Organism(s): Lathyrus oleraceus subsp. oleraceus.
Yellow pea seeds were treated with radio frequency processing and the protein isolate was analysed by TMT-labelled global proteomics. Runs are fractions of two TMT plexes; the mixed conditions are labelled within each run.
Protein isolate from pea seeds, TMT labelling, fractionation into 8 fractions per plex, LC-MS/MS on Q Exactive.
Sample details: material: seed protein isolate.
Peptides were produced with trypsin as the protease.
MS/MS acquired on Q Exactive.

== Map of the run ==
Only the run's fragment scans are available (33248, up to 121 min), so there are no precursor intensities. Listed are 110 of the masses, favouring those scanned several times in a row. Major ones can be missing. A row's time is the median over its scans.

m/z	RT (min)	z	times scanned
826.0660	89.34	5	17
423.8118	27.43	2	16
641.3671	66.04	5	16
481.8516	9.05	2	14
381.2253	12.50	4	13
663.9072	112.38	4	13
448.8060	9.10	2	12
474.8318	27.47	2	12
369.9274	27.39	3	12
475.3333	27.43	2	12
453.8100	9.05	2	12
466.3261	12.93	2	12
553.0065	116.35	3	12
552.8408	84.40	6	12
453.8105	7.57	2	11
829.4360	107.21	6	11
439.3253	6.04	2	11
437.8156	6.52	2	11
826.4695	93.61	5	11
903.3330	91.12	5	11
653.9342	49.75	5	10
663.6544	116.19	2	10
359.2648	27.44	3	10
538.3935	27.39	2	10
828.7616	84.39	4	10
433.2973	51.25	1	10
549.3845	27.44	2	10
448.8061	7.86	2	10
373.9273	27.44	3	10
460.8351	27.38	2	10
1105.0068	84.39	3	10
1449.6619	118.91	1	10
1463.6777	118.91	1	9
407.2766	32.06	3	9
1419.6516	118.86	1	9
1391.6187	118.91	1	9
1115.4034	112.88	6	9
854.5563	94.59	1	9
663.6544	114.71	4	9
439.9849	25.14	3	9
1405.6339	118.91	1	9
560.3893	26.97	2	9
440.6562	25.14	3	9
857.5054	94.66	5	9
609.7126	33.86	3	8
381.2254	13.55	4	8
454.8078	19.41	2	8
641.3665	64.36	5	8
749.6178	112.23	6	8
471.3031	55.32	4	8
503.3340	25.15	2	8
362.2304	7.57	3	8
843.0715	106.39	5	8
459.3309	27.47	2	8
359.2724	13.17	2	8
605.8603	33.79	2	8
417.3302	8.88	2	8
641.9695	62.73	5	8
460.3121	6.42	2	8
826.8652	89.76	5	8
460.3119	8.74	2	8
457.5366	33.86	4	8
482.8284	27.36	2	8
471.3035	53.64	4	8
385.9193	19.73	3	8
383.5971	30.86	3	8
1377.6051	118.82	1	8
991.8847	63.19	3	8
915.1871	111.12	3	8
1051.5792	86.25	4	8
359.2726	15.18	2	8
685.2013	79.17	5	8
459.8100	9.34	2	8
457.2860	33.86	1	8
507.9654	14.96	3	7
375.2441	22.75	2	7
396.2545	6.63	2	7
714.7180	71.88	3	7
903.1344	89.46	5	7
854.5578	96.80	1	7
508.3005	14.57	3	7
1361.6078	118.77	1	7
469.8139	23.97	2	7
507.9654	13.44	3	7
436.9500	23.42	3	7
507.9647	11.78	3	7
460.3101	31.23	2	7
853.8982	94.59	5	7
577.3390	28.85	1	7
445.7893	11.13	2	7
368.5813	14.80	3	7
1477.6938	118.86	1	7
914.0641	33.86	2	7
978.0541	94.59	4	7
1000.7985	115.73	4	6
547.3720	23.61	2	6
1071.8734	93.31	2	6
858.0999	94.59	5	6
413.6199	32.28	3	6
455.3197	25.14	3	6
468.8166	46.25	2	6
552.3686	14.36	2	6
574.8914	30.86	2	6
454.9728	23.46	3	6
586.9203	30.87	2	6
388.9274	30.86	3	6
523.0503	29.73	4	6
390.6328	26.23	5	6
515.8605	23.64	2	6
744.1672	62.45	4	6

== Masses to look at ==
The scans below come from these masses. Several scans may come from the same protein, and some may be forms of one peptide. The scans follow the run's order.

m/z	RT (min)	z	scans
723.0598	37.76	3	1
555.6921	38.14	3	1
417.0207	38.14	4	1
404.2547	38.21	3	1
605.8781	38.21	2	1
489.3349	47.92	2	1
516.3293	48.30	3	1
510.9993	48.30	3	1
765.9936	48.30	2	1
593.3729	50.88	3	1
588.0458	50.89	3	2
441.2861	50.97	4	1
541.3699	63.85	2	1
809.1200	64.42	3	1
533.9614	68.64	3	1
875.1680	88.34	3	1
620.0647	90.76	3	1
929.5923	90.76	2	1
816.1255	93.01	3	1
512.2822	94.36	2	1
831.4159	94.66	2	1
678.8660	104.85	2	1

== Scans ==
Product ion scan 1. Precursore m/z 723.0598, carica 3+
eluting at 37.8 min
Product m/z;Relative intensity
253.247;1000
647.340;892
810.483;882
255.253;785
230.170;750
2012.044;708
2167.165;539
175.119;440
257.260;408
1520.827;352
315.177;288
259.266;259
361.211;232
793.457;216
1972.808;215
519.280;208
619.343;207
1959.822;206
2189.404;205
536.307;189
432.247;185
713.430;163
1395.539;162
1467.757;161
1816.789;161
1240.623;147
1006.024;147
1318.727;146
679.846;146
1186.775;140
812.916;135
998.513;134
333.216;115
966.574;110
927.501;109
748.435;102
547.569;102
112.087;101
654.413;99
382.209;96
Ion assignments:
175.119  y(1)
713.430  y(6)
810.483  y(7)
1520.827  y(14)
361.211  b(1)
432.247  b(2)
519.280  b(3)
647.340  b(4)
793.457  y(7)-NH3
1318.727  y(12)-H2O
333.216  a(1)
619.343  a(4)
2167.165  parent
112.087  R-NH3 immonium
230.170  intact tag
Top hit: (tmt)-MASQPSANNARPPTVQIR
ID confidence: 0.90
Protein: Ras- protein RABD2a (KIW84_046334, A0A9D5AYG3)

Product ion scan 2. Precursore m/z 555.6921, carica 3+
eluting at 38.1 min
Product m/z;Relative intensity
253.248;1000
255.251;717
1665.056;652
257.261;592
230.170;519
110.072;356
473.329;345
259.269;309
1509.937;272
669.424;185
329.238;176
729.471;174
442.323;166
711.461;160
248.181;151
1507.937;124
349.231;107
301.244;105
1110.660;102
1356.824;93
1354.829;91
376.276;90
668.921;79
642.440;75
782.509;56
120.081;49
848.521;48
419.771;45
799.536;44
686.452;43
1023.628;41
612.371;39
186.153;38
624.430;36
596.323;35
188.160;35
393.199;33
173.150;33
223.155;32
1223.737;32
Ion assignments:
376.276  y(1)
473.329  y(2)
686.452  y(4)
799.536  y(5)
1023.628  y(7)
1110.660  y(8)
1223.737  y(9)
612.371  y(9)++
668.921  y(10)++
329.238  b(1)
442.323  b(2)
642.440  b(4)
729.471  b(5)
669.424  y(4)-NH3
782.509  y(5)-NH3
624.430  b(4)-H2O
711.461  b(5)-H2O
848.521  b(6)-H2O
301.244  a(1)
1665.056  parent
110.072  H immonium
230.170  intact tag
Top hit: (tmt)-VILSSHLGRPK(tmt)
ID confidence: 0.99
Protein: Phosphoglycerate kinase (KIW84_010284, A0A9D5BBA5)

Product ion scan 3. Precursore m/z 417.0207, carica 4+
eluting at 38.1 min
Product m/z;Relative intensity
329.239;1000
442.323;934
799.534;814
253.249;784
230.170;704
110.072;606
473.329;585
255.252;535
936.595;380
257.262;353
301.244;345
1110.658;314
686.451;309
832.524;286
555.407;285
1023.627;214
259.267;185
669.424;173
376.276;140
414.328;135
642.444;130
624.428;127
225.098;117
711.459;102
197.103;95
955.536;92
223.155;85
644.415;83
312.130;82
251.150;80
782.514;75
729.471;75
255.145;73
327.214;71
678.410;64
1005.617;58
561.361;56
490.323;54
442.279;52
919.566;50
The same neutral mass as scan 2, in a different charge state and at about the same time. Recurring here: scan 2's b(4), b(5), y(1), y(2), y(4), y(5), y(7) and y(8).
Ion assignments:
376.276  y(1)
473.329  y(2)
686.451  y(4)
799.534  y(5)
936.595  y(6)
1023.627  y(7)
1110.658  y(8)
329.239  b(1)
442.323  b(2)
555.407  b(3)
642.444  b(4)
729.471  b(5)
669.424  y(4)-NH3
782.514  y(5)-NH3
919.566  y(6)-NH3
1005.617  y(7)-H2O
624.428  b(4)-H2O
711.459  b(5)-H2O
301.244  a(1)
414.328  a(2)
197.103  SH-CO internal
223.155  HL-CO internal
225.098  SH internal
251.150  HL internal
312.130  SSH internal
327.214  LGR internal
110.072  H immonium
230.170  intact tag
Top hit: (tmt)-VILSSHLGRPK(tmt)
ID confidence: 0.99
Protein: Phosphoglycerate kinase (KIW84_010284, A0A9D5BBA5)

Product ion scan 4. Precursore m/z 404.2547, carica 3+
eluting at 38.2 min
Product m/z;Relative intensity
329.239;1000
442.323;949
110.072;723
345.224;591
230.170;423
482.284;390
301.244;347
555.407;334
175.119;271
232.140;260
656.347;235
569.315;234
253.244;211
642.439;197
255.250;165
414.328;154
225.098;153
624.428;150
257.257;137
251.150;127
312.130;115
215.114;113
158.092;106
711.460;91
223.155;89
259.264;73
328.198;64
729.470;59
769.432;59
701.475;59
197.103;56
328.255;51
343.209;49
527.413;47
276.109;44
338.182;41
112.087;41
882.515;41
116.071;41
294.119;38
Against scan 3, this peptide measures about 454.31 Da lighter. Shared peaks include that scan's b(1), b(2), b(3), b(4) and b(5). Moved by the same mass: that scan's y(4) to 232.140 (y(2) here), y(5) to 345.224 (y(3) here), y(6) to 482.284 (y(4) here), y(7) to 569.315 (y(5) here), y(8) to 656.347 (y(6) here).
Ion assignments:
175.119  y(1)
232.140  y(2)
345.224  y(3)
482.284  y(4)
569.315  y(5)
656.347  y(6)
769.432  y(7)
882.515  y(8)
329.239  b(1)
442.323  b(2)
555.407  b(3)
642.439  b(4)
729.470  b(5)
158.092  y(1)-NH3
215.114  y(2)-NH3
328.198  y(3)-NH3
624.428  b(4)-H2O
711.460  b(5)-H2O
301.244  a(1)
414.328  a(2)
527.413  a(3)
701.475  a(5)
197.103  SH-CO internal
223.155  HL-CO internal
225.098  SH internal
251.150  HL internal
294.119  SSH-H2O internal
312.130  SSH internal
338.182  SHL internal
110.072  H immonium
112.087  R-NH3 immonium
230.170  intact tag
Top hit: (tmt)-VILSSHLGR
ID confidence: 0.99
Protein: Phosphoglycerate kinase (KIW84_010284, A0A9D5BBA5)

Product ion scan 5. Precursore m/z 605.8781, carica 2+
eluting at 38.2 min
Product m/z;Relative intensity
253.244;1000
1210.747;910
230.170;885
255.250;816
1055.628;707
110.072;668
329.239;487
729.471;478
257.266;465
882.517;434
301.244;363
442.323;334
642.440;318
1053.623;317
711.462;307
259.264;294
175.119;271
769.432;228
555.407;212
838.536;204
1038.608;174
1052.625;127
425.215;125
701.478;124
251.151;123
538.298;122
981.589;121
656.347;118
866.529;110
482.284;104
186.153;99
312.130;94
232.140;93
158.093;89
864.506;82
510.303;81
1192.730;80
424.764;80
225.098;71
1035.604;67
The same neutral mass as scan 4, at another charge and at about the same time. The peaks in common include that scan's b(4), b(5), y(1), y(2), y(4), y(6), y(7) and y(8).
Ion assignments:
175.119  y(1)
232.140  y(2)
482.284  y(4)
656.347  y(6)
769.432  y(7)
882.517  y(8)
329.239  b(1)
442.323  b(2)
555.407  b(3)
642.440  b(4)
729.471  b(5)
866.529  b(6)
158.093  y(1)-NH3
864.506  y(8)-H2O
711.462  b(5)-H2O
424.764  b(6)-H2O++
301.244  a(1)
701.478  a(5)
838.536  a(6)
1210.747  parent
225.098  SH internal
251.151  HL internal
312.130  SSH internal
425.215  LSSH internal
110.072  H immonium
230.170  intact tag
Top hit: (tmt)-VILSSHLGR
ID confidence: 0.99
Protein: Phosphoglycerate kinase (KIW84_010284, A0A9D5BBA5)

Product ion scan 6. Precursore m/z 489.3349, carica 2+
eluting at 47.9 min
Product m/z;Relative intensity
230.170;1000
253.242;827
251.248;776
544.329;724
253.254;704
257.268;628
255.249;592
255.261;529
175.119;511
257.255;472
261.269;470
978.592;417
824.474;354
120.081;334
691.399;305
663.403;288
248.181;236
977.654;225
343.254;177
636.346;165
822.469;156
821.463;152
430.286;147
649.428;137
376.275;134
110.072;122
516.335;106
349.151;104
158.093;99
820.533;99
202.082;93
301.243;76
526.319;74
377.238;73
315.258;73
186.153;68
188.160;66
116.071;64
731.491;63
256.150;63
Ion assignments: nothing assigned
Top hit: unidentified

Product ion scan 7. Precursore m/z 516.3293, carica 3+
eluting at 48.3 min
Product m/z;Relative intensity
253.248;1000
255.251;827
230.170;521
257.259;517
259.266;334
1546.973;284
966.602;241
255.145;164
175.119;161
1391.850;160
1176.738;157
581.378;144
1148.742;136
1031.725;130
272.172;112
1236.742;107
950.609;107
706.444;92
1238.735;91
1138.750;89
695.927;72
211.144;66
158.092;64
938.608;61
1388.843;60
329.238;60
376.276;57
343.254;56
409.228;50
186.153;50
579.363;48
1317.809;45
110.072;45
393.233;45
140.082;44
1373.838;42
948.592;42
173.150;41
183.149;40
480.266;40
Ion assignments: nothing assigned
Top hit: unknown

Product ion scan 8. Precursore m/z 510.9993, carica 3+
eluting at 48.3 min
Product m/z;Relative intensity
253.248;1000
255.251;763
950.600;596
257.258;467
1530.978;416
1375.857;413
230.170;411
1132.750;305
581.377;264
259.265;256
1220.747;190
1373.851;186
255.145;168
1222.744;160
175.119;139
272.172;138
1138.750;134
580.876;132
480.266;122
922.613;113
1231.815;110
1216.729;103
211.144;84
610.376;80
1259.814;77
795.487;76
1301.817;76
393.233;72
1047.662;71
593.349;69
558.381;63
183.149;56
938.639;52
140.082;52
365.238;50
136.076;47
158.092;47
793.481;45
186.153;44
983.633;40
Ion assignments:
175.119  y(1)
272.172  y(2)
581.377  y(5)
938.639  y(6)
1138.750  y(8)
393.233  b(1)
480.266  b(2)
593.349  b(3)
950.600  b(4)
1047.662  b(5)
580.876  b(6)++
1259.814  b(7)
158.092  y(1)-NH3
255.145  y(2)-NH3
365.238  a(1)
922.613  a(4)
1231.815  a(7)
1530.978  parent
558.381  SLK(tmt) internal
136.076  Y immonium
230.170  intact tag
Top hit: (tmt)-YSLK(tmt)PLVPR
ID confidence: 0.99
Protein: Phosphoglycerate kinase (KIW84_010284, A0A9D5BBA5)

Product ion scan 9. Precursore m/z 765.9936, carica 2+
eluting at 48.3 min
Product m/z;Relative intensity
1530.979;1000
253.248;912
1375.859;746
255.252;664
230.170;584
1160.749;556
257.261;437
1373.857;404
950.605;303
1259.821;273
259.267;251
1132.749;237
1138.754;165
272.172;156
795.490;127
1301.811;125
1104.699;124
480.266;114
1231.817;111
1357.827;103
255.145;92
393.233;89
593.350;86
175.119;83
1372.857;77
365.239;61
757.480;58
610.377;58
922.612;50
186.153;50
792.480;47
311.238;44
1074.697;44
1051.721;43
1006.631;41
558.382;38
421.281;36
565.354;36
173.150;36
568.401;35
Same neutral mass as scan 8, at another charge and at about the same time. The peaks in common include that scan's b(1), b(2), b(3), b(4), b(7), y(1), y(2) and y(8).
Ion assignments:
175.119  y(1)
272.172  y(2)
1051.721  y(7)
1138.754  y(8)
393.233  b(1)
480.266  b(2)
593.350  b(3)
950.605  b(4)
1160.749  b(6)
1259.821  b(7)
255.145  y(2)-NH3
365.239  a(1)
565.354  a(3)
922.612  a(4)
1132.749  a(6)
1231.817  a(7)
757.480  parent-NH3++
1530.979  parent
558.382  SLK(tmt) internal
568.401  LK(tmt)P internal
230.170  intact tag
Top hit: (tmt)-YSLK(tmt)PLVPR
ID confidence: 0.99
Protein: Phosphoglycerate kinase (KIW84_010284, A0A9D5BBA5)

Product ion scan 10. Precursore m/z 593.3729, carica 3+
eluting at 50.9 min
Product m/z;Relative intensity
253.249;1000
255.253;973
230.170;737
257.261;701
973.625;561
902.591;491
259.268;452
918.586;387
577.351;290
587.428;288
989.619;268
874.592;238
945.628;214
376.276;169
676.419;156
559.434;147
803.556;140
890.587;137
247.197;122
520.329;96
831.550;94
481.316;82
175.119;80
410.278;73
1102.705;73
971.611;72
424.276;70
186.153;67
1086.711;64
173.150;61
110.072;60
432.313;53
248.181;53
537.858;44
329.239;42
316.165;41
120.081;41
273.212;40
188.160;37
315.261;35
Ion assignments:
376.276  y(1)
520.329  y(3)
577.351  y(4)
676.419  y(5)
587.428  b(1)
424.276  b(3)++
918.586  b(4)
989.619  b(5)
1102.705  b(6)
971.611  b(5)-H2O
559.434  a(1)
890.587  a(4)
120.081  F immonium
230.170  intact tag
Top hit: (tmt)-K(tmt)P(ox)FAAIVGGSK(tmt)
ID confidence: 0.70
Protein: Phosphoglycerate kinase (KIW84_010284, A0A9D5BBA5), if the peptide is right

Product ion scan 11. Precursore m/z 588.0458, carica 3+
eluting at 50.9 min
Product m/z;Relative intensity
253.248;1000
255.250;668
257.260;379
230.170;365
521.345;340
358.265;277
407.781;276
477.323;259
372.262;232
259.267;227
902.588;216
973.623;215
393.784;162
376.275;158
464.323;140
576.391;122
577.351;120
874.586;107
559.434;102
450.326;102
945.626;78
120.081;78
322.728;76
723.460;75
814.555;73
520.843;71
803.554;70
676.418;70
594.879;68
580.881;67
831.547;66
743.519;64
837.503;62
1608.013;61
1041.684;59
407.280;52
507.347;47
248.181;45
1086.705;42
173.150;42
Ion assignments:
376.275  y(1)
577.351  y(4)
676.418  y(5)
831.547  b(3)
902.588  b(4)
973.623  b(5)
1086.705  b(6)
358.265  y(1)-H2O
559.434  a(1)
803.554  a(3)
874.586  a(4)
945.626  a(5)
120.081  F immonium
230.170  intact tag
Top hit: (tmt)-K(tmt)PFAAIVGGSK(tmt)
ID confidence: 0.99
Protein: Phosphoglycerate kinase (KIW84_010284, A0A9D5BBA5)

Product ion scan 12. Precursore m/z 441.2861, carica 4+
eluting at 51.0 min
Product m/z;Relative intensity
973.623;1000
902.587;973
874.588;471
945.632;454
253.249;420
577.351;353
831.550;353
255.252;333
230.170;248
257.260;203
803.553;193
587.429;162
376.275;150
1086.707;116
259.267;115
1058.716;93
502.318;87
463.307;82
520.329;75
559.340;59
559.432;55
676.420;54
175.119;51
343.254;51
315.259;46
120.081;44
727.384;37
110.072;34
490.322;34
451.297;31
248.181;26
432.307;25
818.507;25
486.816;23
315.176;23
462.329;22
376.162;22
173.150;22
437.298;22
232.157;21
The same neutral mass as scan 11, at another charge and at about the same time. Shared peaks include scan 11's b(3), b(4), b(5), b(6), y(1), y(4) and y(5).
Ion assignments:
376.275  y(1)
463.307  y(2)
232.157  y(2)++
520.329  y(3)
577.351  y(4)
676.420  y(5)
587.429  b(1)
831.550  b(3)
902.587  b(4)
973.623  b(5)
1086.707  b(6)
502.318  y(3)-H2O
559.340  y(4)-H2O
559.432  a(1)
803.553  a(3)
874.588  a(4)
945.632  a(5)
1058.716  a(6)
120.081  F immonium
230.170  intact tag
Top hit: (tmt)-K(tmt)PFAAIVGGSK(tmt)
ID confidence: 0.99
Protein: Phosphoglycerate kinase (KIW84_010284, A0A9D5BBA5)

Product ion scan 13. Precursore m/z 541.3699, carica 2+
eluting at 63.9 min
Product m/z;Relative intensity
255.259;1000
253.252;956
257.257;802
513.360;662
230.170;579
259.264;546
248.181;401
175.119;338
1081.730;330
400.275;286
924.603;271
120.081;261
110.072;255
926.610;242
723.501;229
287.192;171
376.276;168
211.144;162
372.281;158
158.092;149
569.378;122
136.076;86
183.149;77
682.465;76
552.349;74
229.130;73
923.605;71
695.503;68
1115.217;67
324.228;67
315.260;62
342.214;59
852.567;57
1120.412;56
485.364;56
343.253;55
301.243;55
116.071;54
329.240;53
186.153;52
Ion assignments:
175.119  y(1)
569.378  y(5)
682.465  y(6)
287.192  b(1)
400.275  b(2)
513.360  b(3)
723.501  b(5)
158.092  y(1)-NH3
229.130  y(2)-NH3
342.214  y(3)-NH3
552.349  y(5)-NH3
372.281  a(2)
485.364  a(3)
695.503  a(5)
1081.730  parent
324.228  IIP internal
230.170  intact tag
Top hit: (tmt)-GIIPLLAR
ID confidence: 0.99
Protein: L-lactate dehydrogenase (KIW84_042176, A0A9D4XC55)

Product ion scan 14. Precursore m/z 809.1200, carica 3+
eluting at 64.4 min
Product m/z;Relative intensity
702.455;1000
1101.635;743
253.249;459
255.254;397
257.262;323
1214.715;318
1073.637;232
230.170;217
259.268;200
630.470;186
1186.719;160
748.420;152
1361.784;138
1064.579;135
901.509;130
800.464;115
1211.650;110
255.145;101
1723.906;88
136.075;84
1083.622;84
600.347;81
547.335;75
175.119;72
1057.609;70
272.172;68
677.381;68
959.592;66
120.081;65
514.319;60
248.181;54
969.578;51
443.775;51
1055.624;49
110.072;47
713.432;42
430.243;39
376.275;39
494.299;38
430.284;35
Ion assignments:
175.119  y(1)
272.172  y(2)
430.243  y(4)
600.347  y(6)
713.432  y(7)
800.464  y(8)
901.509  y(9)
1064.579  y(10)
1211.650  y(11)
1723.906  y(16)
702.455  b(2)
443.775  b(4)++
494.299  b(5)++
1101.635  b(6)
1214.715  b(7)
1361.784  b(8)
255.145  y(2)-NH3
969.578  b(5)-H2O
1083.622  b(6)-H2O
1073.637  a(6)
1186.719  a(7)
120.081  F immonium
136.075  Y immonium
230.170  intact tag
Top hit: (tmt)-K(tmt)DPSTNLFYTSLGIGTPR
ID confidence: 0.99
Protein: Peptidase A1 domain-containing protein (KIW84_014942, A0A9D5BPB2)

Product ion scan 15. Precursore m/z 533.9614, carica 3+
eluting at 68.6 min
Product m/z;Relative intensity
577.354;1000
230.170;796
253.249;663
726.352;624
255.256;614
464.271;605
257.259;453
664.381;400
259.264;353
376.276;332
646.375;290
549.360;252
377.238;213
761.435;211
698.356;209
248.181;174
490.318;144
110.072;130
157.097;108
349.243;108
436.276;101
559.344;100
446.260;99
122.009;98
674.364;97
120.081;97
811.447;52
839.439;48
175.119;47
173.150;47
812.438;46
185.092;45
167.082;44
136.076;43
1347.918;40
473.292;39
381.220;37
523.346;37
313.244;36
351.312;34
Ion assignments:
376.276  y(1)
490.318  y(2)
664.381  y(4)
761.435  y(5)
381.220  y(5)++
377.238  b(1)
464.271  b(2)
577.354  b(3)
726.352  b(4)
839.439  b(5)
473.292  y(2)-NH3
646.375  y(4)-H2O
446.260  b(2)-H2O
559.344  b(3)-H2O
349.243  a(1)
436.276  a(2)
549.360  a(3)
698.356  a(4)
157.097  PS-CO internal
167.082  PS-H2O internal
185.092  PS internal
120.081  F immonium
230.170  intact tag
Top hit: [+229.1629]-FSLC[+45.9877]LPSSNK[+229.1629]
ID confidence: 0.90
Protein: Peptidase A1 domain-containing protein (KIW84_014942, A0A9D5BPB2)

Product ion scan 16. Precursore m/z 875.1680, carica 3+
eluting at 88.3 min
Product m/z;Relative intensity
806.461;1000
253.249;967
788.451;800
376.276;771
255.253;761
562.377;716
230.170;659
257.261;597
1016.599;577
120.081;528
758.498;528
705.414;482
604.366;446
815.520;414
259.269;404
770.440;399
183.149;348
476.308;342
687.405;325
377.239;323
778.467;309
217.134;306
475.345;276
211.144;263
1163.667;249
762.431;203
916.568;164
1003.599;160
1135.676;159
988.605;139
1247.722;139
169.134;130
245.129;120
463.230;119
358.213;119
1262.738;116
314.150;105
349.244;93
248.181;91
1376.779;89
Ion assignments:
376.276  y(1)
475.345  y(2)
562.377  y(3)
758.498  y(5)
815.520  y(6)
916.568  y(7)
1003.599  y(8)
1247.722  y(10)
377.239  b(1)
476.308  b(2)
604.366  b(3)
705.414  b(4)
806.461  b(5)
1016.599  b(7)
1163.667  b(8)
1262.738  b(9)
1376.779  b(10)
687.405  b(4)-H2O
788.451  b(5)-H2O
349.244  a(1)
778.467  a(5)
988.605  a(7)
1135.676  a(8)
183.149  PL-CO internal
211.144  PL internal
217.134  PF-CO internal
245.129  PF internal
358.213  PLF internal
120.081  F immonium
230.170  intact tag
Top hit: (tmt)-FVQTTPLFVNPFSTGPVSVK(tmt)
ID confidence: 0.99
Protein: Peptidase A1 domain-containing protein (KIW84_014942, A0A9D5BPB2)

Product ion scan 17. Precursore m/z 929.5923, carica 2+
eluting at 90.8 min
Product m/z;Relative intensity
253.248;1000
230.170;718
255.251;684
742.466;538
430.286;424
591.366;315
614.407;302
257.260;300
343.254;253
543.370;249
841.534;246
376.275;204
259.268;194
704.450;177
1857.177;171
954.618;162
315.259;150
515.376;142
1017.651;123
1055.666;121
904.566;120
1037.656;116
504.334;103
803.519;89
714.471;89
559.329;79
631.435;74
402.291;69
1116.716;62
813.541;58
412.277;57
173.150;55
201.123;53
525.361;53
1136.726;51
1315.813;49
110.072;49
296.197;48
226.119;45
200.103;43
Ion assignments:
376.275  y(1)
504.334  y(2)
591.366  y(3)
704.450  y(4)
803.519  y(5)
904.566  y(6)
1017.651  y(7)
1116.716  y(8)
1315.813  y(10)
343.254  b(1)
430.286  b(2)
543.370  b(3)
614.407  b(4)
742.466  b(5)
841.534  b(6)
954.618  b(7)
1055.666  b(8)
412.277  b(2)-H2O
525.361  b(3)-H2O
1037.656  b(8)-H2O
1136.726  b(9)-H2O
315.259  a(1)
402.291  a(2)
515.376  a(3)
714.471  a(5)
813.541  a(6)
200.103  AQ internal
201.123  SI internal
230.170  intact tag
Top hit: (tmt)-LSIAQVLTVISQK(tmt)
ID confidence: 0.99
Protein: 60S ribosomal protein L35 (KIW84_061856, A0A9D5A7H5)

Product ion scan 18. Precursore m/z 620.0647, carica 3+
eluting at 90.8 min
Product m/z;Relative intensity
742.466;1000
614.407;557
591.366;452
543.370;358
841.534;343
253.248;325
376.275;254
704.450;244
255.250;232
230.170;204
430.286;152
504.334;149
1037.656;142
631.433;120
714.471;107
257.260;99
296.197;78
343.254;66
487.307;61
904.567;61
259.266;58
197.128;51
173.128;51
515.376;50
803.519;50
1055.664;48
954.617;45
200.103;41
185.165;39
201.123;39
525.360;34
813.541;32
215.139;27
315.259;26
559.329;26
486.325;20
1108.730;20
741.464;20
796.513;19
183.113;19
The same neutral mass as scan 17, at another charge and at about the same time. The peaks in common include scan 17's b(7), b(8), y(1), y(2), y(3), y(4), y(5) and y(6).
Ion assignments:
376.275  y(1)
504.334  y(2)
591.366  y(3)
704.450  y(4)
803.519  y(5)
904.567  y(6)
343.254  b(1)
430.286  b(2)
543.370  b(3)
614.407  b(4)
742.466  b(5)
841.534  b(6)
954.617  b(7)
1055.664  b(8)
486.325  y(2)-H2O
487.307  y(2)-NH3
525.360  b(3)-H2O
1037.656  b(8)-H2O
315.259  a(1)
515.376  a(3)
714.471  a(5)
813.541  a(6)
173.128  SI-CO internal
183.113  SI-H2O internal
197.128  LT-H2O internal
200.103  AQ internal
201.123  SI internal
215.139  LT internal
230.170  intact tag
Top hit: (tmt)-LSIAQVLTVISQK(tmt)
ID confidence: 0.99
Protein: 60S ribosomal protein L35 (KIW84_061856, A0A9D5A7H5)

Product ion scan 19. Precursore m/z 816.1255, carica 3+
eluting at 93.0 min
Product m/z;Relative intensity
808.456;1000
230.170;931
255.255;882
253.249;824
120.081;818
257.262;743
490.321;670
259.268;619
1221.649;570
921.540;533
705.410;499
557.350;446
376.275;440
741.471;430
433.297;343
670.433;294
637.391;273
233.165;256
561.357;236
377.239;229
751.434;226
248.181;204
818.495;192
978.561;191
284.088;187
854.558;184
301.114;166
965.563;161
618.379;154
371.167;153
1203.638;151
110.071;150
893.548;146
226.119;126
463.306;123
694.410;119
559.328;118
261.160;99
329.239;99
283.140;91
Ion assignments:
376.275  y(1)
618.379  y(3)
705.410  y(4)
818.495  y(5)
965.563  y(6)
377.239  b(1)
490.321  b(2)
637.391  b(3)
694.410  b(4)
751.434  b(5)
808.456  b(6)
921.540  b(7)
978.561  b(8)
1221.649  b(10)
1203.638  b(10)-H2O
893.548  a(7)
233.165  IF-CO internal
261.160  IF internal
301.114  GQD internal
120.081  F immonium
230.170  intact tag
Top hit: (tmt)-FIFGGGLGQDFIFISQNK(tmt)
ID confidence: 0.99
Protein: Peptidase A1 domain-containing protein (KIW84_014942, A0A9D5BPB2)

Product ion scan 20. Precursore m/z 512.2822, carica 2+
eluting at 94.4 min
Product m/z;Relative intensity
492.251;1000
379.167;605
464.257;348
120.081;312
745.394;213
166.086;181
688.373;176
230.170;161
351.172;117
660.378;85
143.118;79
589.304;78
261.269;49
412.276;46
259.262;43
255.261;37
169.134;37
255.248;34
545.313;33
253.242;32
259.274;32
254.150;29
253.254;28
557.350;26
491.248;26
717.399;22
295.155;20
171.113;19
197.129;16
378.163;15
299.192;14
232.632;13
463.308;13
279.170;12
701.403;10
Ion assignments:
166.086  y(1)
279.170  y(2)
379.167  b(1)
492.251  b(2)
589.304  b(3)
688.373  b(4)
745.394  b(5)
351.172  a(1)
464.257  a(2)
660.378  a(4)
717.399  a(5)
143.118  GL-CO internal
169.134  PV-CO internal
171.113  GL internal
197.129  PV internal
254.150  PVG internal
120.081  F immonium
230.170  intact tag
Top hit: [+229.1629]-C[+45.9877]IPVGLF
ID confidence: 0.85
Protein: Albumin-1 D (P62929)

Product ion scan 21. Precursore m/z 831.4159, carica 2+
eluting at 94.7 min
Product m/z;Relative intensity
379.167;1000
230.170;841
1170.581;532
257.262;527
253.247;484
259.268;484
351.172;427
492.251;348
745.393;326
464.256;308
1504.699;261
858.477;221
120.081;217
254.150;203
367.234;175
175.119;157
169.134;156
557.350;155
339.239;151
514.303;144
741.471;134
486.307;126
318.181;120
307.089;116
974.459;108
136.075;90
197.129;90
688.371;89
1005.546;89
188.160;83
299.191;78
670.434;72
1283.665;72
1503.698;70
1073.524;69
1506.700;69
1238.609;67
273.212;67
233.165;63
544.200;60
Compared with scan 20, this peptide measures about 638.27 Da heavier. Recurring here: scan 20's b(1), b(2), b(4) and b(5).
Ion assignments:
175.119  y(1)
544.200  y(4)
974.459  y(8)
1073.524  y(9)
1170.581  y(10)
1283.665  y(11)
379.167  b(1)
492.251  b(2)
688.371  b(4)
745.393  b(5)
858.477  b(6)
1005.546  b(7)
307.089  y(2)-NH3
351.172  a(1)
464.256  a(2)
169.134  PV-CO internal
197.129  PV internal
254.150  PVG internal
318.181  GLF internal
367.234  IPVG internal
514.303  PVGLF internal
120.081  F immonium
136.075  Y immonium
230.170  intact tag
Top hit: [+229.1629]-C[+45.9877]IPVGLFIGYC[+45.9877]R
ID confidence: 0.90
Protein: Albumin-1 D (P62929)

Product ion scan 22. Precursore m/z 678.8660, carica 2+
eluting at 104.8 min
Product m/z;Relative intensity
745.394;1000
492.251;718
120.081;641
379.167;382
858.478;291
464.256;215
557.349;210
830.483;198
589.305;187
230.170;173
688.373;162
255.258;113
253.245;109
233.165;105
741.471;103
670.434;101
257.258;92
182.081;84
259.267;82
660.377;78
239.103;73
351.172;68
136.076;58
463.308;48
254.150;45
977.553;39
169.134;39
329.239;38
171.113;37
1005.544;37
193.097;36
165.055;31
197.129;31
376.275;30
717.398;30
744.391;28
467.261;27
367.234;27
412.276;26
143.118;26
Relative to scan 21, the neutral mass is about 305.10 Da lighter. Shared peaks include that scan's b(1), b(2), b(4), b(5), b(6) and b(7). Moved by the same mass: scan 21's y(4) to 239.103 (y(2) here).
Ion assignments:
182.081  y(1)
239.103  y(2)
379.167  b(1)
492.251  b(2)
589.305  b(3)
688.373  b(4)
745.394  b(5)
858.478  b(6)
1005.544  b(7)
351.172  a(1)
464.256  a(2)
660.377  a(4)
717.398  a(5)
830.483  a(6)
977.553  a(7)
143.118  GL-CO internal
169.134  PV-CO internal
171.113  GL internal
197.129  PV internal
254.150  PVG internal
367.234  IPVG internal
120.081  F immonium
136.076  Y immonium
230.170  intact tag
Top hit: [+229.1629]-C[+45.9877]IPVGLFIGY
ID confidence: 0.90
Protein: Albumin-1 D (P62929)

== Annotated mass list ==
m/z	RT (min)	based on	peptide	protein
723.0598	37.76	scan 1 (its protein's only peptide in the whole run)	(tmt)-MASQPSANNARPPTVQIR	Ras- protein RABD2a (A0A9D5AYG3) (rests on one peptide)
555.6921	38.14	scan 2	(tmt)-VILSSHLGRPK(tmt)	Phosphoglycerate kinase (A0A9D5BBA5)
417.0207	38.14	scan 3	(tmt)-VILSSHLGRPK(tmt)	Phosphoglycerate kinase (A0A9D5BBA5)
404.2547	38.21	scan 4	(tmt)-VILSSHLGR	Phosphoglycerate kinase (A0A9D5BBA5)
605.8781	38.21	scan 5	(tmt)-VILSSHLGR	Phosphoglycerate kinase (A0A9D5BBA5)
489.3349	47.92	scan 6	unknown	-
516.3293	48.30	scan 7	unknown	-
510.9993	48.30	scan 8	(tmt)-YSLK(tmt)PLVPR	Phosphoglycerate kinase (A0A9D5BBA5)
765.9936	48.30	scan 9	(tmt)-YSLK(tmt)PLVPR	Phosphoglycerate kinase (A0A9D5BBA5)
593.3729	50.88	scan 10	(tmt)-K(tmt)P(ox)FAAIVGGSK(tmt) (uncertain)	Phosphoglycerate kinase (A0A9D5BBA5), if the peptide is right
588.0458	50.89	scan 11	(tmt)-K(tmt)PFAAIVGGSK(tmt)	Phosphoglycerate kinase (A0A9D5BBA5)
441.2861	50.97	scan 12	(tmt)-K(tmt)PFAAIVGGSK(tmt)	Phosphoglycerate kinase (A0A9D5BBA5)
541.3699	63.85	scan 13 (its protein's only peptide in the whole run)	(tmt)-GIIPLLAR	L-lactate dehydrogenase (A0A9D4XC55) (rests on one peptide)
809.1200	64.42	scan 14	(tmt)-K(tmt)DPSTNLFYTSLGIGTPR	Peptidase A1 domain-containing protein (A0A9D5BPB2)
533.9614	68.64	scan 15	[+229.1629]-FSLC[+45.9877]LPSSNK[+229.1629]	Peptidase A1 domain-containing protein (A0A9D5BPB2)
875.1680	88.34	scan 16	(tmt)-FVQTTPLFVNPFSTGPVSVK(tmt)	Peptidase A1 domain-containing protein (A0A9D5BPB2)
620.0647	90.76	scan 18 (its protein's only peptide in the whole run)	(tmt)-LSIAQVLTVISQK(tmt)	60S ribosomal protein L35 (A0A9D5A7H5) (rests on one peptide)
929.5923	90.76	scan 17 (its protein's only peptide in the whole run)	(tmt)-LSIAQVLTVISQK(tmt)	60S ribosomal protein L35 (A0A9D5A7H5) (rests on one peptide)
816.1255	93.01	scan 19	(tmt)-FIFGGGLGQDFIFISQNK(tmt)	Peptidase A1 domain-containing protein (A0A9D5BPB2)
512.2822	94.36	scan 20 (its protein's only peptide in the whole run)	[+229.1629]-C[+45.9877]IPVGLF	Albumin-1 D (P62929) (rests on one peptide)
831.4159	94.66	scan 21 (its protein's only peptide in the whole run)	[+229.1629]-C[+45.9877]IPVGLFIGYC[+45.9877]R	Albumin-1 D (P62929) (rests on one peptide)
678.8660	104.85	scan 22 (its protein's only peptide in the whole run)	[+229.1629]-C[+45.9877]IPVGLFIGY	Albumin-1 D (P62929) (rests on one peptide)

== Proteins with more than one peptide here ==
- Scans 2, 3, 4, 5, 8, 9, 11 and 12: 4 peptides of Phosphoglycerate kinase (KIW84_010284, A0A9D5BBA5). These scans cover residues 153-163, 169-177 and 286-296 of its 495 residues. Scan 10 may belong here too.
- Scans 14, 15, 16 and 19: 4 peptides of Peptidase A1 domain-containing protein (KIW84_014942, A0A9D5BPB2). These scans cover residues 39-56, 125-142, 200-209 and 225-244 of its 420 residues.
- Scans 20, 21 and 22: 3 peptides of Albumin-1 D (P62929). These scans cover residues 48-59 of its 130 residues.